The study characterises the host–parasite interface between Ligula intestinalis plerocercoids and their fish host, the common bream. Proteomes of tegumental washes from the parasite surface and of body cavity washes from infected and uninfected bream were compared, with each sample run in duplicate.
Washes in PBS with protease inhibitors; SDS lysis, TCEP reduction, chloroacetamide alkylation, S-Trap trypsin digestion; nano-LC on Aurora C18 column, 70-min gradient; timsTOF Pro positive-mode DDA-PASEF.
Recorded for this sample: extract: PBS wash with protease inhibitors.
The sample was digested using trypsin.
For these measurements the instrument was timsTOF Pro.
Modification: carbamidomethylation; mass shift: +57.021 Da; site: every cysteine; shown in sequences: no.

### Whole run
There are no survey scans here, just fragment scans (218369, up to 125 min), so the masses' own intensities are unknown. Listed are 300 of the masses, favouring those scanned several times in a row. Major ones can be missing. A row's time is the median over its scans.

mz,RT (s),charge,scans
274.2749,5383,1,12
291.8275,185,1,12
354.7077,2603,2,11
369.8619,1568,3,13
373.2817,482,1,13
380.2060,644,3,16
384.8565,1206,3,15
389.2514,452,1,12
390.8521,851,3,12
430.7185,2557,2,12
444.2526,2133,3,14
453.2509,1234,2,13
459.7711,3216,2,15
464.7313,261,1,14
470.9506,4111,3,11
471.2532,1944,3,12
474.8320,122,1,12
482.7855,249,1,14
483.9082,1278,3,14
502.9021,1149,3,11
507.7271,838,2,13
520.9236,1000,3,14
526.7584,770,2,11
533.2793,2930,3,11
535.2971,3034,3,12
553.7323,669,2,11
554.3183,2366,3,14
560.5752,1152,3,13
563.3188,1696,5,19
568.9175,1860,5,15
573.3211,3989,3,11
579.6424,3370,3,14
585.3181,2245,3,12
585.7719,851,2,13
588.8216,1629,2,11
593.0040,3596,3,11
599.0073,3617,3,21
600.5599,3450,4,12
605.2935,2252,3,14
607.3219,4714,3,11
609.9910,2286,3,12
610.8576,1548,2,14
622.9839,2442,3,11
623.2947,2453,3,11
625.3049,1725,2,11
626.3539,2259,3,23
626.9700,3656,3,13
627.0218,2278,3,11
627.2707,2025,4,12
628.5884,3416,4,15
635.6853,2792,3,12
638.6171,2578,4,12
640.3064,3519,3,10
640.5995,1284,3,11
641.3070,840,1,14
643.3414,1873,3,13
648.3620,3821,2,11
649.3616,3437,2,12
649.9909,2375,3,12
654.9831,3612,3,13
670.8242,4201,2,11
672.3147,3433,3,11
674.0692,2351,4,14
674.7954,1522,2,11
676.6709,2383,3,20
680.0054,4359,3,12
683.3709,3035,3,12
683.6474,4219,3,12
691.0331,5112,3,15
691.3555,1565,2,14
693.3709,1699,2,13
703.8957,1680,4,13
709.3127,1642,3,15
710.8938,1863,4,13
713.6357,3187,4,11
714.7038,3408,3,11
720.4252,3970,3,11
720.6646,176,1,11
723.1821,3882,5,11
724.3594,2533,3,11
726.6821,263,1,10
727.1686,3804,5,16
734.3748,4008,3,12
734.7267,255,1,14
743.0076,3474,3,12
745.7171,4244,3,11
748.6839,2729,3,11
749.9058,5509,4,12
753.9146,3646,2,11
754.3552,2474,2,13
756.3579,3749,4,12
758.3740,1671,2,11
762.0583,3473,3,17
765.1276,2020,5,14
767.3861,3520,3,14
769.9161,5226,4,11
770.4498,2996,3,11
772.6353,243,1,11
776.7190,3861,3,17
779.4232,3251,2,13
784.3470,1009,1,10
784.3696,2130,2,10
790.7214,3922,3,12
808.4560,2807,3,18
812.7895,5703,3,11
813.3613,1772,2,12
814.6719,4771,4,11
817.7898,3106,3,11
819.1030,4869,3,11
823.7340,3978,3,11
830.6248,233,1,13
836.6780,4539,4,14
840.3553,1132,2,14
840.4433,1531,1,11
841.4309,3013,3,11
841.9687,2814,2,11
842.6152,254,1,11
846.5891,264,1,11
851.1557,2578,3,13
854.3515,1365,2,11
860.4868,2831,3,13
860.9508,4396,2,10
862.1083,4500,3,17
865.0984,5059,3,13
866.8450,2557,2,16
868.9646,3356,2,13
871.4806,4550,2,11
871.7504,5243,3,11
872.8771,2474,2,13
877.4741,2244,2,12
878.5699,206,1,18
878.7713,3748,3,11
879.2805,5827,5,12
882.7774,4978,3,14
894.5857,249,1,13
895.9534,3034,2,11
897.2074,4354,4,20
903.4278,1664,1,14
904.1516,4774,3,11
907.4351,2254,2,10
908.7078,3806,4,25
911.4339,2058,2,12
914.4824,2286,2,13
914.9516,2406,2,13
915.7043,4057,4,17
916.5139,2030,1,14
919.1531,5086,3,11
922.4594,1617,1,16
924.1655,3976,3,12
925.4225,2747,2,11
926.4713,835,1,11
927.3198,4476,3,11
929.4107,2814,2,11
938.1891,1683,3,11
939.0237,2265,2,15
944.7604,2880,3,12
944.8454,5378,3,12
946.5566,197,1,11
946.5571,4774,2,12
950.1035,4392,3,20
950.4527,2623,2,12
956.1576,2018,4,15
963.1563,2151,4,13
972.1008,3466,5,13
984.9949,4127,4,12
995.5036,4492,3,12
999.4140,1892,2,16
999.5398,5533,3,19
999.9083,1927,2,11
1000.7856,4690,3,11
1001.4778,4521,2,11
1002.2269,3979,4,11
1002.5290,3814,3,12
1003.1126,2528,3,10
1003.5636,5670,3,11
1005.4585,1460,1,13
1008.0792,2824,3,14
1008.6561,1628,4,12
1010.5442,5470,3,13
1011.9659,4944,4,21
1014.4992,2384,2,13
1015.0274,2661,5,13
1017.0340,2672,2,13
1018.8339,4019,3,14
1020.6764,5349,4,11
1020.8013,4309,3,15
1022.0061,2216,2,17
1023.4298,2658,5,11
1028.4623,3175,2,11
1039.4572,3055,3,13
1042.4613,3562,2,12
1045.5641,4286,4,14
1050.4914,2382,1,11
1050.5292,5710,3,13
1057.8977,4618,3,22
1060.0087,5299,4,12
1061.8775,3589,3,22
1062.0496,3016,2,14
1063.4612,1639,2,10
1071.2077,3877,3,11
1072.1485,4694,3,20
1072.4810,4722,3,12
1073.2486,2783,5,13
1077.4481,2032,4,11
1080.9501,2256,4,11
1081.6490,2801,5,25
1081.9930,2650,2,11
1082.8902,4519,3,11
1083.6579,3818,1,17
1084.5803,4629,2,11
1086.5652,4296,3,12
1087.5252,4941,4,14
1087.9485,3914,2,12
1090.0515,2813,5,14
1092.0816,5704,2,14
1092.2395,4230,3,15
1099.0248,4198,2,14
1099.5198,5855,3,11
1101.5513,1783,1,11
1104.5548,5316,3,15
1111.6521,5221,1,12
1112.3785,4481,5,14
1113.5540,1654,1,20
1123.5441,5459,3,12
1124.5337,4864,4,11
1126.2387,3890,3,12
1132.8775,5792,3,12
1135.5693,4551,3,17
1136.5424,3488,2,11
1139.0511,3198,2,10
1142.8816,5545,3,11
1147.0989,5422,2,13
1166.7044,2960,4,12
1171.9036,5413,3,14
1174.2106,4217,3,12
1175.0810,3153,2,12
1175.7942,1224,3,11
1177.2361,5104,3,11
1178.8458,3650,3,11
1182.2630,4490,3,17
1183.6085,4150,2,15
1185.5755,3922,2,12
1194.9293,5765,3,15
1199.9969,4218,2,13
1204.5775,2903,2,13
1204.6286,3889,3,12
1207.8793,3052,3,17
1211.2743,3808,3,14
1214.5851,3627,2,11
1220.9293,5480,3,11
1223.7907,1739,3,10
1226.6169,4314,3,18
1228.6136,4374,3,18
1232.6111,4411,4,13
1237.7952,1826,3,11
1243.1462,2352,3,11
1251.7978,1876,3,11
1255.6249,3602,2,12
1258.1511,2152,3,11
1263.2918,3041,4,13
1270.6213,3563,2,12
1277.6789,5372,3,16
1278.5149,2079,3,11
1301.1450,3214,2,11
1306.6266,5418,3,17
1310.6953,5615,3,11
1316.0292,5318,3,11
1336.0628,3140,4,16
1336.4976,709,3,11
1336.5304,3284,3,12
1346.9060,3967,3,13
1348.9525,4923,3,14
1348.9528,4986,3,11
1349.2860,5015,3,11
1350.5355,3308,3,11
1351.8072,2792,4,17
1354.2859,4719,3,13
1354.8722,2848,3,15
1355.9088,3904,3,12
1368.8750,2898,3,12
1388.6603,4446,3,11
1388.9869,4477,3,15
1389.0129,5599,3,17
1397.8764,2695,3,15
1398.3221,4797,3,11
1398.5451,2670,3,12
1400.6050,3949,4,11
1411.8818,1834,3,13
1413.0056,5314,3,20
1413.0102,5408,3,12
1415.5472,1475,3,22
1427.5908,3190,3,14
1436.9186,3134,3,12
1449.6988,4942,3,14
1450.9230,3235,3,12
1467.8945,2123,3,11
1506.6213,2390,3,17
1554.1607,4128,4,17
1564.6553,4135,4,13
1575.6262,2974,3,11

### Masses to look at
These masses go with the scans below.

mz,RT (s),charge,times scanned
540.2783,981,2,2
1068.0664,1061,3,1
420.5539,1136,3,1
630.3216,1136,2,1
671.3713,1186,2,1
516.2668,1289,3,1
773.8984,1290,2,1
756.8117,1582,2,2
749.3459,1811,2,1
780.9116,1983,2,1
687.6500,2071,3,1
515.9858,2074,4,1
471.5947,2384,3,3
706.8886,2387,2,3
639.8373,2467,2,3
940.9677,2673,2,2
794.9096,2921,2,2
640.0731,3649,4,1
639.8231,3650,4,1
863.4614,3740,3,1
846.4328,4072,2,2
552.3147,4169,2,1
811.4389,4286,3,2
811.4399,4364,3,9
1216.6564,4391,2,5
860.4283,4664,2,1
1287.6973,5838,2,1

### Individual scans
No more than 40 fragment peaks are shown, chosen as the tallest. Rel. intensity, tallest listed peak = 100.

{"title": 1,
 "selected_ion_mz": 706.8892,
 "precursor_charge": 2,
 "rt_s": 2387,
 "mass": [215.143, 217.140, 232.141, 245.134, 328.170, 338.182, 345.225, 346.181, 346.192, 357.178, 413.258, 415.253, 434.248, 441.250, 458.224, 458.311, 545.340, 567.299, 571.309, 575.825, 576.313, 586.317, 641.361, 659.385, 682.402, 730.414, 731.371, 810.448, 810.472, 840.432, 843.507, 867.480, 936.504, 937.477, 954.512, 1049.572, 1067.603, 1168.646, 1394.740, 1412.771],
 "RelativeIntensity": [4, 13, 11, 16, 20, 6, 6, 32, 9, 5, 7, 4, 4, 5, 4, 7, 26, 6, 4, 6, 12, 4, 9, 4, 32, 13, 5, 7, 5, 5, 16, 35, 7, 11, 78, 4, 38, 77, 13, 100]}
What it could be:
1. MLTLSGQHSIIGR (99%)
Annotated peaks:
217.140,a2
232.141,y2
245.134,b2
328.170,b3-H2O
338.182,internal HSI
345.225,y3
346.181,b3
415.253,internal LTLS
434.248,y8^2
441.250,b4-H2O
458.311,y4
545.340,y5
575.825,y11-H2O^2
576.313,y11-NH3^2
641.361,y12^2
682.402,y6
731.371,b7
810.448,y7
867.480,y8
936.504,y9-H2O
937.477,y9-NH3
954.512,y9
1049.572,y10-H2O
1067.603,y10
1168.646,y11
1412.771,p

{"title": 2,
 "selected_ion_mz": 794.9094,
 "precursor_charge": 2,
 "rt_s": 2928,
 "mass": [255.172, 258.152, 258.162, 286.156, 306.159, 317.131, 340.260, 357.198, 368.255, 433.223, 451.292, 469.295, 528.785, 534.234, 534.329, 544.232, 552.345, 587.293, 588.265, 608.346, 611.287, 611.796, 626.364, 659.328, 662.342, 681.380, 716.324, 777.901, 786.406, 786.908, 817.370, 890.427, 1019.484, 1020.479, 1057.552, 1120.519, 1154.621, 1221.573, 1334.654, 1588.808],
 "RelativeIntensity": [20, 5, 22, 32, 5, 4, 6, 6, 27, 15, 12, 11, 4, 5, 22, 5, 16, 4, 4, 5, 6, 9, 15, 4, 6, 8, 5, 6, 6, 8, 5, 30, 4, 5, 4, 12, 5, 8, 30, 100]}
What it could be:
1. (fo)-IILTTEPMKEEEK (80%)
Annotated peaks:
255.172,b2
340.260,a3
357.198,internal PMK
368.255,b3
451.292,b4-H2O
469.295,b4
534.234,y4
552.345,b5-H2O
611.287,y10^2
659.328,y11-NH3^2
662.342,y5
681.380,b6-H2O
786.406,p-NH3^2
786.908,p-NH3^2+i
890.427,y7
1019.484,y8
1020.479,y8+i
1120.519,y9
1221.573,y10
1334.654,y11
1588.808,p

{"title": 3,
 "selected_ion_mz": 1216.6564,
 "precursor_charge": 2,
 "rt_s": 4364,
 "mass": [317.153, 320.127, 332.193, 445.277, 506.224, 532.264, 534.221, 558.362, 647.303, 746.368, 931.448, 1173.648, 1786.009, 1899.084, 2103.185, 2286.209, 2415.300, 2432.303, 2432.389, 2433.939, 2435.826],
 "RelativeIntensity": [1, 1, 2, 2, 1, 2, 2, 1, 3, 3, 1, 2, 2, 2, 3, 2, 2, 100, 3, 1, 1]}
What it could be:
1. DVDGFLVGGASLKPEFVDIINAR (90%)
Annotated peaks:
506.224,a5
534.221,b5
647.303,b6
746.368,b7
931.448,b10
1173.648,y10
1786.009,y17
1899.084,y18
2103.185,y20
2432.303,p

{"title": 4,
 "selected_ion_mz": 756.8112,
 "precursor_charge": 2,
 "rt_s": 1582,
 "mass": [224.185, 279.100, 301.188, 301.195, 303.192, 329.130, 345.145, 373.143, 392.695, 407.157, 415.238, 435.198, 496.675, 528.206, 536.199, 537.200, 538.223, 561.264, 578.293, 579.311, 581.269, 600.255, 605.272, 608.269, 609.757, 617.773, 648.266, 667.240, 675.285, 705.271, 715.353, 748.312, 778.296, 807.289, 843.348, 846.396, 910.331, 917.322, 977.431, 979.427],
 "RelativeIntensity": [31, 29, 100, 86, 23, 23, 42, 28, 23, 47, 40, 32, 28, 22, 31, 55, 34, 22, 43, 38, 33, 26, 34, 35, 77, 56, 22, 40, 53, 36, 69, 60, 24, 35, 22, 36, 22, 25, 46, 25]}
What it could be:
1. YDQEMMHYNPGK (99%)
Annotated peaks:
279.100,b2
301.188,y3
407.157,b3
536.199,b4
561.264,y5-NH3
578.293,y5
617.773,y10^2
667.240,b5
675.285,y11^2
715.353,y6
748.312,p-NH3^2
846.396,y7
917.322,b7-H2O
977.431,y8

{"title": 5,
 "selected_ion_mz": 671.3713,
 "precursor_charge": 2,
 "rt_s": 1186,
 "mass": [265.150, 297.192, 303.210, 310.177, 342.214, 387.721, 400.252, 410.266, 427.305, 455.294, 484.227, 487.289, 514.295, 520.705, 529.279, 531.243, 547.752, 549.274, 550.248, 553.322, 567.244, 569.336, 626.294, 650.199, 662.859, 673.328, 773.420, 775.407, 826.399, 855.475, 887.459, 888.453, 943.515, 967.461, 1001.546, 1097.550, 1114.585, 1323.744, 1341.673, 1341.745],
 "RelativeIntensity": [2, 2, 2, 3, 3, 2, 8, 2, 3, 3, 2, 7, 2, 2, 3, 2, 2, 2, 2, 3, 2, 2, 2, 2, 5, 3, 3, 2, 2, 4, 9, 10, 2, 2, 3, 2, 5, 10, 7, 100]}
What it could be:
1. KVNLNTGQSPGVK (99%)
Annotated peaks:
342.214,b3
400.252,y4
427.305,a4
455.294,b4
487.289,y5
549.274,y11-NH3^2
569.336,b5
662.859,p-NH3^2
773.420,y8
855.475,b8
887.459,y9
1097.550,y11-NH3
1114.585,y11
1341.745,p

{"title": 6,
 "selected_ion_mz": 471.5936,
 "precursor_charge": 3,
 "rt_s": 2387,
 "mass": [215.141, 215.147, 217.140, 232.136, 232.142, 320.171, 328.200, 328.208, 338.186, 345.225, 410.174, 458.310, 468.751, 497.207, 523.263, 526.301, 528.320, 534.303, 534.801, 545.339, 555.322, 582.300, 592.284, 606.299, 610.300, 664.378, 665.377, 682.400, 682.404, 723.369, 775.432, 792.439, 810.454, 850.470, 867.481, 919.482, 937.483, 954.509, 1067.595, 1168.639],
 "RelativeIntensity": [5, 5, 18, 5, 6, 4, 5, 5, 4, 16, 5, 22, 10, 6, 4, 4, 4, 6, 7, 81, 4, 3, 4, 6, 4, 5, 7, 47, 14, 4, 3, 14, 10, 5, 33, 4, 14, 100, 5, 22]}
Same neutral mass as scan 1, in a different charge state and at about the same time. Shared peaks include that scan's y4, y5, y6, y7, y8, y9, y10 and y11.
What it could be:
1. MLTLSGQHSIIGR (99%)
Annotated peaks:
215.141,internal LT
217.140,a2
232.142,y2
328.200,y3-NH3
345.225,y3
458.310,y4
468.751,y9-H2O^2
528.320,y5-NH3
534.303,y10^2
534.801,y10^2+i
545.339,y5
664.378,y6-H2O
665.377,y6-NH3
682.400,y6
792.439,y7-H2O
810.454,y7
867.481,y8
937.483,y9-NH3
954.509,y9
1067.595,y10
1168.639,y11

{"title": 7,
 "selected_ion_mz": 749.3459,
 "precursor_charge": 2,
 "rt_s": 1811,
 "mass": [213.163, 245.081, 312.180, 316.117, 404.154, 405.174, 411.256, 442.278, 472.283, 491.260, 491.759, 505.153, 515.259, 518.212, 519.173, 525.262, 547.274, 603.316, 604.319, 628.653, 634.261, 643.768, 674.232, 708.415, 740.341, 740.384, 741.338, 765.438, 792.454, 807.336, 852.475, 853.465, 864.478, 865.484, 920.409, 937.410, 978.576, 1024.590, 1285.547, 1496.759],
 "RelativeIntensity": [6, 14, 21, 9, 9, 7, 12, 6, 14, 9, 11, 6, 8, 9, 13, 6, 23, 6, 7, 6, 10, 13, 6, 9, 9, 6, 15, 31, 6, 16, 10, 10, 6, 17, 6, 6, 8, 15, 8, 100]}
What it could be:
1. VITSCNEFAEAEK (90%)
Annotated peaks:
213.163,b2
547.274,y5
634.261,y11-H2O^2
740.341,p-H2O^2
920.409,y8-NH3
937.410,y8
1285.547,y11

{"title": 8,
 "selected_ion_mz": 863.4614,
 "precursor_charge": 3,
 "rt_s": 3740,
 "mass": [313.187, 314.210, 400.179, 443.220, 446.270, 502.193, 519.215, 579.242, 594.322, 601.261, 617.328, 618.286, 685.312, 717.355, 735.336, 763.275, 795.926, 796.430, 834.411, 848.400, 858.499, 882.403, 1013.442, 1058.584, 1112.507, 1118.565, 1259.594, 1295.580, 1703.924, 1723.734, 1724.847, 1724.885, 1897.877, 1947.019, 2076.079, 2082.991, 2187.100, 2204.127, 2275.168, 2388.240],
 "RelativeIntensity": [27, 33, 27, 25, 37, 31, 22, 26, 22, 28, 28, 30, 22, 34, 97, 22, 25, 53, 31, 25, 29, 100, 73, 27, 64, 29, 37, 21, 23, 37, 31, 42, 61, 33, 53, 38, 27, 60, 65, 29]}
What it could be: no reliable match

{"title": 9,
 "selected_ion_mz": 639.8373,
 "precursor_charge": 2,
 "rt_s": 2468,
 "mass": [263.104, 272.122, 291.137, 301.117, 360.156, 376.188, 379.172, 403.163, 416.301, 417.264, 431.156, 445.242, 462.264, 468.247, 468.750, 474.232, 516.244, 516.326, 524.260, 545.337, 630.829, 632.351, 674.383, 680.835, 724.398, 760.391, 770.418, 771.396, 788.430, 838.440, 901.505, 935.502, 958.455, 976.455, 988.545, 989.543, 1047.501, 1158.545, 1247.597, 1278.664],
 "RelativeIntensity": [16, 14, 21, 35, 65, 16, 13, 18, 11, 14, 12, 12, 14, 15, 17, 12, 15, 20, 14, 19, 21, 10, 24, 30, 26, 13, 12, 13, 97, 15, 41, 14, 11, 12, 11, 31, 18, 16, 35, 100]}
What it could be:
1. (fo)-VYSLNEELRK (85%)
Annotated peaks:
291.137,b2
360.156,b3-H2O
416.301,y3
545.337,y4
630.829,p-H2O^2
674.383,y5
770.418,y6-H2O
771.396,y6-NH3
788.430,y6
901.505,y7
958.455,b8-H2O
976.455,b8
988.545,y8
1278.664,p

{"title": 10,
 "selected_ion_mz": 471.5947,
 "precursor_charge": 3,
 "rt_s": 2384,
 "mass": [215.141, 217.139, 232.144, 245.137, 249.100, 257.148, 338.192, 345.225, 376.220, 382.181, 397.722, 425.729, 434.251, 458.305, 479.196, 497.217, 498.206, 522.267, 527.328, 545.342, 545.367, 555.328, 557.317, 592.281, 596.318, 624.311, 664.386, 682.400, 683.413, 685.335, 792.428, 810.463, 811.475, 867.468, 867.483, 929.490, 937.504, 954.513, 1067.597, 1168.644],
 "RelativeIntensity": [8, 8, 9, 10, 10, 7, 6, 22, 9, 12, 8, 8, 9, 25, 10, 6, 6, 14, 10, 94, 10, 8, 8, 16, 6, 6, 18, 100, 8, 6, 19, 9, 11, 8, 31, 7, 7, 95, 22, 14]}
Same neutral mass as scan 1, in a different charge state and at about the same time. The peaks in common include scan 1's y4, y5, y6, y7, y8, y9, y10 and y11.
What it could be:
1. MLTLSGQHSIIGR (99%)
Annotated peaks:
215.141,internal LT
217.139,a2
232.144,y2
345.225,y3
425.729,y8-NH3^2
458.305,y4
527.328,y5-H2O
545.342,y5
664.386,y6-H2O
682.400,y6
810.463,y7
867.483,y8
954.513,y9
1067.597,y10
1168.644,y11

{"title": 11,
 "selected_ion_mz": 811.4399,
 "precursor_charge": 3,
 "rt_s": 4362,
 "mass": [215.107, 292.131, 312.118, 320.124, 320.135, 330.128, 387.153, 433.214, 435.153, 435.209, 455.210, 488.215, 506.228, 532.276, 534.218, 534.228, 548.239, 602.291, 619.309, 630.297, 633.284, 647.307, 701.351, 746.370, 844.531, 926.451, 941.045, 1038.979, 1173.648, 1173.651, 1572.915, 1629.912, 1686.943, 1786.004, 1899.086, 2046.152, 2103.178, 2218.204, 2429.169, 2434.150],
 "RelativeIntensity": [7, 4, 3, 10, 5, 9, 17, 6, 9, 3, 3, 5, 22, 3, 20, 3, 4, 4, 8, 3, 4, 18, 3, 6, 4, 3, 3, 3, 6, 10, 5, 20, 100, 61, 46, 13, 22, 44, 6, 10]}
Same neutral mass as scan 3, at another charge and at about the same time. The peaks in common include scan 3's b5, b6, b7, y10, y17, y18 and y20.
What it could be:
1. DVDGFLVGGASLKPEFVDIINAR (90%)
Annotated peaks:
215.107,b2
312.118,b3-H2O
320.124,internal DGF
330.128,b3
387.153,b4
433.214,internal DGFL
506.228,a5
534.218,b5
647.307,b6
746.370,b7
941.045,y18-H2O^2
1173.648,y10
1629.912,y15
1686.943,y16
1786.004,y17
1899.086,y18
2046.152,y19
2103.178,y20
2218.204,y21

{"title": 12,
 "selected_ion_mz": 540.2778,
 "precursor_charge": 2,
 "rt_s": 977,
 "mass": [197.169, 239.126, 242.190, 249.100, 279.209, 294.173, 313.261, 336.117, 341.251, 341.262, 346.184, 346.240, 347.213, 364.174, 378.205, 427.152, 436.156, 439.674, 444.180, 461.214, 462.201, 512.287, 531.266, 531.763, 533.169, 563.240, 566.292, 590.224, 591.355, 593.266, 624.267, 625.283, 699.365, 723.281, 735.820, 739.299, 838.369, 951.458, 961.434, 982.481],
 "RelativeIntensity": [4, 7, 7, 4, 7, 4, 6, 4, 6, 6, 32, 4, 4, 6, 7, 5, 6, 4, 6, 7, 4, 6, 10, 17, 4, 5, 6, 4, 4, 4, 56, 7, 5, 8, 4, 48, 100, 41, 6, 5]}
What it could be:
1. KIVDYDGNR (99%)
Annotated peaks:
242.190,b2
313.261,a3
336.117,internal YDG
341.251,b3
346.184,y3
444.180,y4-NH3
461.214,y4
531.266,p-H2O^2
531.763,p-NH3^2
624.267,y5
739.299,y6
838.369,y7
951.458,y8

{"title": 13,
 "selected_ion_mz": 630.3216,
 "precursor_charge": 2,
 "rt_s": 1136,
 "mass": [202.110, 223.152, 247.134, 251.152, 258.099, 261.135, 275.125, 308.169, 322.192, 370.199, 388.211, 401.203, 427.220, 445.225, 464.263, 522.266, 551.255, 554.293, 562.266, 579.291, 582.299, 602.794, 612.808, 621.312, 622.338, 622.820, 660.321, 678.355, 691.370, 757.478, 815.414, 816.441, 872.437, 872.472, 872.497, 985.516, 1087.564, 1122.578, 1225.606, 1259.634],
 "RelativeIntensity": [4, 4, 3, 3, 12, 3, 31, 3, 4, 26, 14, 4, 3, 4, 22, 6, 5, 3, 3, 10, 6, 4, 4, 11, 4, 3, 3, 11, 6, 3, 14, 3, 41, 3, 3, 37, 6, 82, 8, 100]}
What it could be:
1. HHLGHVDAAFR (99%)
Annotated peaks:
247.134,a2
251.152,internal HL
275.125,b2
308.169,internal HLG
322.192,y2
370.199,b3-H2O
388.211,b3
427.220,b4-H2O
445.225,b4
464.263,y4
554.293,a5
562.266,y5-NH3
579.291,y5
582.299,b5
621.312,p-H2O^2
678.355,y6
815.414,y7
872.437,y8
985.516,y9
1122.578,y10
1259.634,p

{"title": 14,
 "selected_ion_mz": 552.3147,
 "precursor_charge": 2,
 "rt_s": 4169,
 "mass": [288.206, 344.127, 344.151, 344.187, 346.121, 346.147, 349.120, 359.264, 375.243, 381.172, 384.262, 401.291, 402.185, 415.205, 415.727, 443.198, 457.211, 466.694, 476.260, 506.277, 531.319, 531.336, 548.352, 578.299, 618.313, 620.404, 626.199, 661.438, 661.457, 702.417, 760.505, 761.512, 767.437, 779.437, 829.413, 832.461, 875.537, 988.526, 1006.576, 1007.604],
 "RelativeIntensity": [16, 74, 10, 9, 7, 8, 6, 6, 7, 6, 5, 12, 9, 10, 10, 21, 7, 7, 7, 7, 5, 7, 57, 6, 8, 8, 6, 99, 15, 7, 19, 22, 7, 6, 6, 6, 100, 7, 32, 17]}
What it could be:
1. PMDVLFLLR (99%)
Annotated peaks:
288.206,y2
344.127,b3
384.262,y3-NH3
401.291,y3
443.198,b4
531.336,y4-NH3
548.352,y4
661.438,y5
760.505,y6
875.537,y7
1006.576,y8

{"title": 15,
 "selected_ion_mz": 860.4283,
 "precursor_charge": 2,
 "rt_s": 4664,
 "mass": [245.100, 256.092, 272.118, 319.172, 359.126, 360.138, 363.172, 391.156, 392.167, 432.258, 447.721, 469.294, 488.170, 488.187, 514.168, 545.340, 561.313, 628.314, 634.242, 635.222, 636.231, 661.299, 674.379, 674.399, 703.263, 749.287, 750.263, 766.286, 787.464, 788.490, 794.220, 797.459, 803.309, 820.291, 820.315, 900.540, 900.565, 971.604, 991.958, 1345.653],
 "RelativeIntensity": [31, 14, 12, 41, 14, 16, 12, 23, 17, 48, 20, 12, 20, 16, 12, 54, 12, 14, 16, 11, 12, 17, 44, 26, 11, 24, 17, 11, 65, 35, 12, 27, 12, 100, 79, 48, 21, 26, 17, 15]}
What it could be:
1. (fo)-GFGTDENAIIELLGSR (85%)
Annotated peaks:
319.172,y3
391.156,b4
432.258,y4
488.170,b5-H2O
545.340,y5
635.222,b6
674.379,y6
749.287,b7
787.464,y7
820.315,b8
900.540,y8
971.604,y9

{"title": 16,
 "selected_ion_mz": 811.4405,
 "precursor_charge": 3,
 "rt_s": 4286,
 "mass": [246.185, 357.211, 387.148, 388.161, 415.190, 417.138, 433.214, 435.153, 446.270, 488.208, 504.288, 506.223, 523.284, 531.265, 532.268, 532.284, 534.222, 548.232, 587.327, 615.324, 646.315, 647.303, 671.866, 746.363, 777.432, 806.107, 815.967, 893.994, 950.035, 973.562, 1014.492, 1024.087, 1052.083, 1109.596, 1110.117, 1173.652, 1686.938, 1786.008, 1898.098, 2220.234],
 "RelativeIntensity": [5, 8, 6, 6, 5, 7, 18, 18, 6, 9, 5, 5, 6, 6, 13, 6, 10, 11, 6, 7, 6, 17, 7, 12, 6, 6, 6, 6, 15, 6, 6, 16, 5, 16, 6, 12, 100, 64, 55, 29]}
Same neutral mass as scan 3, in a different charge state. The peaks in common include scan 3's b5, b6, b7 and y17.
What it could be:
1. DVDGFLVGGASLKPEFVDIINAR (90%)
Annotated peaks:
387.148,b4
506.223,a5
534.222,b5
587.327,y10^2
647.303,b6
746.363,b7
950.035,y18^2
1052.083,y20^2
1109.596,y21^2
1686.938,y16
1786.008,y17

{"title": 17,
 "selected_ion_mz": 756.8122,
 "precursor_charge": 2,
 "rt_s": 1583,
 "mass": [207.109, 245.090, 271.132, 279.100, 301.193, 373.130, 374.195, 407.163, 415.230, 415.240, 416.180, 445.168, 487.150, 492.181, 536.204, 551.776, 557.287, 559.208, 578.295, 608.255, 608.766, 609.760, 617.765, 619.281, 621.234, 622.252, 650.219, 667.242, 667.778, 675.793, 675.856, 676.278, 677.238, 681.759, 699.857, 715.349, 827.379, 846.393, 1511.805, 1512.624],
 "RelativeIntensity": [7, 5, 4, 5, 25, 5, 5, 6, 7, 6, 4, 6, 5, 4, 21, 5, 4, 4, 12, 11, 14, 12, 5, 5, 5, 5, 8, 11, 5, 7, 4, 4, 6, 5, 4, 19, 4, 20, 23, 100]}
The same precursor as scan 4 and at about the same time. The peaks in common include scan 4's b2, b3, b4, b5, y5, y6, y7 and y10^2.
What it could be:
1. YDQEMMHYNPGK (99%)
Annotated peaks:
279.100,b2
407.163,b3
415.230,y4
536.204,b4
578.295,y5
608.766,y10-H2O^2
617.765,y10^2
650.219,b5-NH3
667.242,b5
715.349,y6
846.393,y7
1512.624,p

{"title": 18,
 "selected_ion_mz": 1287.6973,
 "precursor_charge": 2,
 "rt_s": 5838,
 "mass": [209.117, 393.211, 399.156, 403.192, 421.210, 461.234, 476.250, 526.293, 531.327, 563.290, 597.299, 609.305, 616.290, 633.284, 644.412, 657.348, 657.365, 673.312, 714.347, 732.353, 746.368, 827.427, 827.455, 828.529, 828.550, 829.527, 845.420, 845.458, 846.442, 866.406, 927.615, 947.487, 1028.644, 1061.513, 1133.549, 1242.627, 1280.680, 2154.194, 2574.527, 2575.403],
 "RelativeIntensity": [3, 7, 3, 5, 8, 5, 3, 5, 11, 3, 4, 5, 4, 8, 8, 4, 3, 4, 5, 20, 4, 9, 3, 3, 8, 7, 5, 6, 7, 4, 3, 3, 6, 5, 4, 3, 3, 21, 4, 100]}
What it could be:
1. VGYTPDVLTDATAELTVALLLATAR (90%)
Annotated peaks:
393.211,a4
403.192,b4-H2O
421.210,b4
531.327,y5
633.284,b6
644.412,y6
714.347,b7-H2O
732.353,b7
827.427,b8-H2O
828.529,y8
927.615,y9
1028.644,y10
1061.513,b10
2154.194,y21

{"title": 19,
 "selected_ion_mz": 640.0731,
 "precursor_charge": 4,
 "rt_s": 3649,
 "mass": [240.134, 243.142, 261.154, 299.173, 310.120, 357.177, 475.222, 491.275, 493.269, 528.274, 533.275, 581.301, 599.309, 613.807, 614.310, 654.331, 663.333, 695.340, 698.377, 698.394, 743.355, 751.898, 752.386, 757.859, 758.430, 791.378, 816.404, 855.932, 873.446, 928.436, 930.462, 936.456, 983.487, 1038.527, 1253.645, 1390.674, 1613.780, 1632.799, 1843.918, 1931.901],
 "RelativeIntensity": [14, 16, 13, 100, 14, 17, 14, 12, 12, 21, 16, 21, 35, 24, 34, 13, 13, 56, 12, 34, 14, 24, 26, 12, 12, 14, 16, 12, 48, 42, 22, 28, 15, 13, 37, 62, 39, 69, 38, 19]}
What it could be:
1. NALVSNVN(deam)IELYNALHYHMVNK (75%)
Annotated peaks:
243.142,y2-H2O
261.154,y2
299.173,b3
581.301,b6-H2O
599.309,b6
613.807,y10^2
614.310,y10^2+i
695.340,y11^2
698.377,b7
743.355,y12-NH3^2
791.378,y6
816.404,y13^2
928.436,y7
930.462,y15^2
1038.527,b10-NH3
1613.780,y13-H2O

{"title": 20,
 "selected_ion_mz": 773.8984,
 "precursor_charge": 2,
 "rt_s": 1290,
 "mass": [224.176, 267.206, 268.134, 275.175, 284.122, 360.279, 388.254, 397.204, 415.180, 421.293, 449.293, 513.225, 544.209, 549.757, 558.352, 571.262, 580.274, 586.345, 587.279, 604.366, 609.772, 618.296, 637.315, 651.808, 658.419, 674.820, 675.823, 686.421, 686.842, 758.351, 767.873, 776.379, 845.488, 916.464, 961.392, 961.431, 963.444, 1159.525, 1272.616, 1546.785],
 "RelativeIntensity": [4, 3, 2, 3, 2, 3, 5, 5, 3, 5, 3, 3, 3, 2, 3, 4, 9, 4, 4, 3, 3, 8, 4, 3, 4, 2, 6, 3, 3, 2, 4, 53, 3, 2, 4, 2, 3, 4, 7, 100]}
What it could be:
1. VVLHHVDDEDLQK (99%)
Annotated peaks:
275.175,y2
388.254,y3
421.293,a4
449.293,b4
549.757,y9^2
558.352,a5
571.262,b10-H2O^2
580.274,b10^2
586.345,b5
609.772,y10-NH3^2
618.296,y10^2
674.820,y11^2
961.431,y8
1159.525,b10
1272.616,b11
1546.785,p

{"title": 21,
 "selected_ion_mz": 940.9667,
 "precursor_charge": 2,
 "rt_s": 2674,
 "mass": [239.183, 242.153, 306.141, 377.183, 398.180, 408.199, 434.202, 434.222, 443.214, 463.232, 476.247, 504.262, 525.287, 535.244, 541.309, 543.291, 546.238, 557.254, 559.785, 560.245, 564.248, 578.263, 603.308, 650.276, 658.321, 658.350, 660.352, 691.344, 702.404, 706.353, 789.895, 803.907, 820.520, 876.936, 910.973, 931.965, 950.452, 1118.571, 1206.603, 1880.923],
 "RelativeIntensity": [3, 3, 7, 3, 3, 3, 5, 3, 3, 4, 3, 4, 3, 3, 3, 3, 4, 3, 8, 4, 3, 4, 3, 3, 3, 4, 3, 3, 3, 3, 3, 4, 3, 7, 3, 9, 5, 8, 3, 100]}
What it could be:
1. GAFTGEISPAMIKDCGVK (90%)
Annotated peaks:
377.183,b4
434.202,b5
463.232,y4
559.785,y10^2
560.245,y5-H2O
578.263,y5
603.308,y11^2
658.321,b7-H2O
706.353,y6
876.936,y16^2
931.965,p-H2O^2
1118.571,y10
1880.923,p

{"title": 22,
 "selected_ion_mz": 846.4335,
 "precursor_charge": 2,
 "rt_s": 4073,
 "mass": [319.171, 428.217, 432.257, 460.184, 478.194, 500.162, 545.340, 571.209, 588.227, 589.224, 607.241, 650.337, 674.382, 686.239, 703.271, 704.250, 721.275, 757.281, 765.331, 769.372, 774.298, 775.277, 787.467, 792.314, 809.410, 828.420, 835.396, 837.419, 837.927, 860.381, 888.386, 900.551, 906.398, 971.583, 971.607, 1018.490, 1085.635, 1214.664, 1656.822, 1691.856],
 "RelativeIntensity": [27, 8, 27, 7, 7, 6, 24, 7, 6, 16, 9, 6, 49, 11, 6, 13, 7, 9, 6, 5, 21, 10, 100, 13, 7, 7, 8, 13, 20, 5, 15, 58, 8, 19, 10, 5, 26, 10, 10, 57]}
Relative to scan 15, the neutral mass is about 27.99 Da lighter. Shared peaks include scan 15's y3, y4, y5, y6, y7, y8 and y9. Moved by the same mass: scan 15's b6 to 607.241, b8 to 792.314.
What it could be:
1. GFGTDENAIIELLGSR (99%)
Annotated peaks:
319.171,y3
428.217,internal ENAI
432.257,y4
460.184,b5-H2O
478.194,b5
545.340,y5
589.224,b6-H2O
607.241,b6
674.382,y6
703.271,b7-H2O
704.250,b7-NH3
721.275,b7
774.298,b8-H2O
775.277,b8-NH3
787.467,y7
792.314,b8
809.410,y15-NH3^2
837.419,p-H2O^2
837.927,p-NH3^2
888.386,b9-NH3
900.551,y8
971.583,y9
1018.490,b10
1085.635,y10
1214.664,y11
1691.856,p

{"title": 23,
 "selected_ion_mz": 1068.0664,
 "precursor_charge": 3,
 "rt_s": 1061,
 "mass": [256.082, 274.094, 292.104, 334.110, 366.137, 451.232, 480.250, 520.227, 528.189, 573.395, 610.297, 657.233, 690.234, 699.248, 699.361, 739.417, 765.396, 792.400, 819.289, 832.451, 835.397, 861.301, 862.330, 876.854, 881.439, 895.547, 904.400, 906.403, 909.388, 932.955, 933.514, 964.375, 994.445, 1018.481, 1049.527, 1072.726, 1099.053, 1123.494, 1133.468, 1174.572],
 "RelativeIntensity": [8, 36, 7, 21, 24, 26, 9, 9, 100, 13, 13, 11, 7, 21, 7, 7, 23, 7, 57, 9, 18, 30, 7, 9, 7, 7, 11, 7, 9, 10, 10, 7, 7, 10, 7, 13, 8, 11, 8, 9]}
What it could be: unidentified

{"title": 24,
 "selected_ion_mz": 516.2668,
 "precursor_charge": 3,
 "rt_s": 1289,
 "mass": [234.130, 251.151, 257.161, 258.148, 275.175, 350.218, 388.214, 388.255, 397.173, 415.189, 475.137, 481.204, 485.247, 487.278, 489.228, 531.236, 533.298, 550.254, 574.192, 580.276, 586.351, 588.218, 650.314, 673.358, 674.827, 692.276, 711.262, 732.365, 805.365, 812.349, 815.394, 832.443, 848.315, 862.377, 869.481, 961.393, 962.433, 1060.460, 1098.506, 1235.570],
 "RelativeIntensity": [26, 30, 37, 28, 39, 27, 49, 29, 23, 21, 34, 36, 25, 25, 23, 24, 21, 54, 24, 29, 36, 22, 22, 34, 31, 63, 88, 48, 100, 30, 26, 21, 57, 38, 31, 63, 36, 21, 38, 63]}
Same neutral mass as scan 20, in a different charge state and at about the same time. Recurring here: that scan's b5, b10^2, y2, y3 and y11^2.
What it could be:
1. VVLHHVDDEDLQK (99%)
Annotated peaks:
257.161,y2-H2O
258.148,y2-NH3
275.175,y2
350.218,internal VLH
388.255,y3
487.278,internal VLHH
580.276,b10^2
586.351,b5
674.827,y11^2
862.377,y7
1098.506,y9
1235.570,y10

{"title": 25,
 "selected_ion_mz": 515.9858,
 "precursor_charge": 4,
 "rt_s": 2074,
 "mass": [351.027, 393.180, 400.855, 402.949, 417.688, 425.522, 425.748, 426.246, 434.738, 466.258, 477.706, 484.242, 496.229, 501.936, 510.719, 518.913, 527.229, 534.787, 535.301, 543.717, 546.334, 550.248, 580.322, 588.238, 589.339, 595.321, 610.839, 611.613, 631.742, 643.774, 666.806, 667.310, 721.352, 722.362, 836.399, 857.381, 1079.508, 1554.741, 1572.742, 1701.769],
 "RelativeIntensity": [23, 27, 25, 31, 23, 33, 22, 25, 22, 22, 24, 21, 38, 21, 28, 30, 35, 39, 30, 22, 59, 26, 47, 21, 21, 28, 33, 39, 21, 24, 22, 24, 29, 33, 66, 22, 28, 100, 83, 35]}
What it could be:
1. EVMEELDKNHDGEVNFR (90%)
Annotated peaks:
535.301,y4
611.613,y15^3
721.352,y6
722.362,y12^2
836.399,y7
1554.741,y13-H2O
1572.742,y13
1701.769,y14

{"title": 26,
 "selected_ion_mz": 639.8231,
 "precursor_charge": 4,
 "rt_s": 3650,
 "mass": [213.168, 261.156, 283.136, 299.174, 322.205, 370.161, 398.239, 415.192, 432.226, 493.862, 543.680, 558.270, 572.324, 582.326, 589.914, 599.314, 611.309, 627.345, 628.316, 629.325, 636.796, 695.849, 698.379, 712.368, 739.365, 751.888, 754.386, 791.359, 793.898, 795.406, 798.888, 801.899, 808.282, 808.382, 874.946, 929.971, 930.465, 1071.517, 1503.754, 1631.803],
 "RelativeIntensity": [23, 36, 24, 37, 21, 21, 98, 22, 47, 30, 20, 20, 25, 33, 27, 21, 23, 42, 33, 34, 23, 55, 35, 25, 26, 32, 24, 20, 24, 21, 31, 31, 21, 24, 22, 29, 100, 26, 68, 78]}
What it could be:
1. NALVSNVNIELYNALHYHMVNK (90%)
Annotated peaks:
261.156,y2
299.174,b3
398.239,b4
415.192,internal SNVN
599.314,b6
611.309,y5-NH3
628.316,y5
698.379,b7
751.888,y12^2
795.406,b8-NH3
874.946,b16-NH3^2
929.971,y15^2
1071.517,y18-NH3^2
1631.803,y13

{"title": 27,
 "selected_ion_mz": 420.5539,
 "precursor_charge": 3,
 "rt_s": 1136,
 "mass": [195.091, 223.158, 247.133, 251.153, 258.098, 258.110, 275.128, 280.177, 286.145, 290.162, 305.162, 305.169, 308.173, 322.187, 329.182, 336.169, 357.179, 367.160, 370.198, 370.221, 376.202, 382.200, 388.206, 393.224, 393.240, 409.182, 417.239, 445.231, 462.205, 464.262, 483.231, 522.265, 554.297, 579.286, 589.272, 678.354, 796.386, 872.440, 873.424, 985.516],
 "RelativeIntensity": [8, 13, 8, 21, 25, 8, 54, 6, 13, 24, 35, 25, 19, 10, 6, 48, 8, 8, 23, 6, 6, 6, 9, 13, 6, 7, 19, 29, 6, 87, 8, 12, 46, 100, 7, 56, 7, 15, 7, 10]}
Same neutral mass as scan 13, in a different charge state and at about the same time. Shared peaks include that scan's b3, b4, y2, y4, y5, y6, y8 and y9.
What it could be:
1. HHLGHVDAAFR (99%)
Annotated peaks:
247.133,a2
251.153,internal HL
258.110,internal DAA
275.128,b2
305.162,y2-NH3
308.173,internal HLG
322.187,y2
357.179,internal VDAA
370.198,b3-H2O
376.202,y3-NH3
388.206,b3
393.224,y3
409.182,internal GHVD
417.239,a4
445.231,b4
464.262,y4
579.286,y5
678.354,y6
796.386,b7
872.440,y8
985.516,y9

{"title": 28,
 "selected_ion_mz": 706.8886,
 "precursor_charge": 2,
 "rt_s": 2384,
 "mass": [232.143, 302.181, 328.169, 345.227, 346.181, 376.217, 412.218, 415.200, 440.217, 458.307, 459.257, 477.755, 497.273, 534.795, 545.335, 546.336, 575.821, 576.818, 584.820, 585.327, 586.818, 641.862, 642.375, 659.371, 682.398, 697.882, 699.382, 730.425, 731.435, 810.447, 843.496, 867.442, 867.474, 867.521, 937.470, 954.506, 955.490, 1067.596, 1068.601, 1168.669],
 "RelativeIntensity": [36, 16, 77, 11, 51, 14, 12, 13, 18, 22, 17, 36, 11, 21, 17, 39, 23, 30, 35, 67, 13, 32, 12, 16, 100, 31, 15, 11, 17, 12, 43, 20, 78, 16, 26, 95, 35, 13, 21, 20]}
Same neutral mass as scan 10, at another charge and at about the same time. Shared peaks include that scan's y3, y4, y5, y6, y7, y8, y9 and y10.
What it could be:
1. MLTLSGQHSIIGR (99%)
Annotated peaks:
232.143,y2
328.169,b3-H2O
345.227,y3
346.181,b3
458.307,y4
459.257,b4
477.755,y9^2
545.335,y5
575.821,y11-H2O^2
584.820,y11^2
682.398,y6
697.882,p-H2O^2
810.447,y7
867.474,y8
937.470,b9-H2O
954.506,y9
1067.596,y10

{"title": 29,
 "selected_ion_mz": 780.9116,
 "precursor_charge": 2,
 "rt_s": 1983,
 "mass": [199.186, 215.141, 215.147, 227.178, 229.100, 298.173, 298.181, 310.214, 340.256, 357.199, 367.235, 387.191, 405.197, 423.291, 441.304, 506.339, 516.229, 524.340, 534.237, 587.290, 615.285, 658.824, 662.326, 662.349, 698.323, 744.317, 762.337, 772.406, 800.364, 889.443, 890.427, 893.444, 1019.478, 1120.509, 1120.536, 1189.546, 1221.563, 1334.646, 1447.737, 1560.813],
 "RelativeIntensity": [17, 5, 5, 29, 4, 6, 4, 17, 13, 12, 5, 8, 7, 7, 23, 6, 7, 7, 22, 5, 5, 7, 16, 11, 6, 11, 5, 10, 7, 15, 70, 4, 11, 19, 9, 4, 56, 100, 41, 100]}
What it could be:
1. IILTTEPMKEEEK (99%)
Annotated peaks:
227.178,b2
229.100,internal PM
340.256,b3
387.191,y3-H2O
405.197,y3
423.291,b4-H2O
441.304,b4
516.229,y4-H2O
524.340,b5-H2O
534.237,y4
658.824,y11-H2O^2
662.326,y5
744.317,internal PMKEEE
772.406,p-NH3^2
890.427,y7
1019.478,y8
1120.509,y9
1221.563,y10
1334.646,y11
1447.737,y12
1560.813,p

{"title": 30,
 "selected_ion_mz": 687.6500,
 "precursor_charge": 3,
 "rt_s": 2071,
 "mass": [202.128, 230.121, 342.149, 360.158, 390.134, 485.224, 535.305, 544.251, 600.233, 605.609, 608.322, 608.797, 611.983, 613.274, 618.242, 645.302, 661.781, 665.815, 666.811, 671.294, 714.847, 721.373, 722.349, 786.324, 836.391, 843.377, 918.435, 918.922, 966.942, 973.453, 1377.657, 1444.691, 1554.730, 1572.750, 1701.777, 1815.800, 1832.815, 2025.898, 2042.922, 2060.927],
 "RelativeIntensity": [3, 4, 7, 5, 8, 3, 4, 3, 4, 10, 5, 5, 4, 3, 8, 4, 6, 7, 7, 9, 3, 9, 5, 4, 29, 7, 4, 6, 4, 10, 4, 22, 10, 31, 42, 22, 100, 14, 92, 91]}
Same neutral mass as scan 25, in a different charge state and at about the same time. Shared peaks include that scan's y4, y7, y12^2, y13 and y14.
What it could be:
1. EVMEELDKNHDGEVNFR (99%)
Annotated peaks:
342.149,b3-H2O
360.158,b3
390.134,internal MEE
535.305,y4
544.251,y9^2
600.233,b5-H2O
613.274,b10^2
618.242,b5
661.781,b11-H2O^2
665.815,y11^2
721.373,y6
722.349,y12^2
836.391,y7
973.453,y8
1554.730,y13-H2O
1572.750,y13
1701.777,y14
1815.800,y15-NH3
1832.815,y15
2060.927,p

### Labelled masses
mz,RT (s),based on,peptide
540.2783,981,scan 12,KIVDYDGNR
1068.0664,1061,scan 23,not assigned
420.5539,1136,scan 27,HHLGHVDAAFR
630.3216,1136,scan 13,HHLGHVDAAFR
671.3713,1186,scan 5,KVNLNTGQSPGVK
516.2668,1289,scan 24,VVLHHVDDEDLQK
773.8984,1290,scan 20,VVLHHVDDEDLQK
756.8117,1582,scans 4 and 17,YDQEMMHYNPGK
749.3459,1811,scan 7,VITSCNEFAEAEK
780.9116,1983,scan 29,IILTTEPMKEEEK
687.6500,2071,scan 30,EVMEELDKNHDGEVNFR
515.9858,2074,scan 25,EVMEELDKNHDGEVNFR
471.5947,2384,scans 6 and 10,MLTLSGQHSIIGR
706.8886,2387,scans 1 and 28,MLTLSGQHSIIGR
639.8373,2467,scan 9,(fo)-VYSLNEELRK
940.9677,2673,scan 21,GAFTGEISPAMIKDCGVK
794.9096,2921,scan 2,(fo)-IILTTEPMKEEEK (uncertain)
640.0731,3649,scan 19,NALVSNVN(deam)IELYNALHYHMVNK (uncertain)
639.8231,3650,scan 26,NALVSNVNIELYNALHYHMVNK
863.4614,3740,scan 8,not assigned
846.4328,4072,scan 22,GFGTDENAIIELLGSR
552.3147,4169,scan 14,PMDVLFLLR
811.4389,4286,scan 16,DVDGFLVGGASLKPEFVDIINAR
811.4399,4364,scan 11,DVDGFLVGGASLKPEFVDIINAR
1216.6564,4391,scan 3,DVDGFLVGGASLKPEFVDIINAR
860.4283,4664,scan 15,(fo)-GFGTDENAIIELLGSR
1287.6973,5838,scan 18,VGYTPDVLTDATAELTVALLLATAR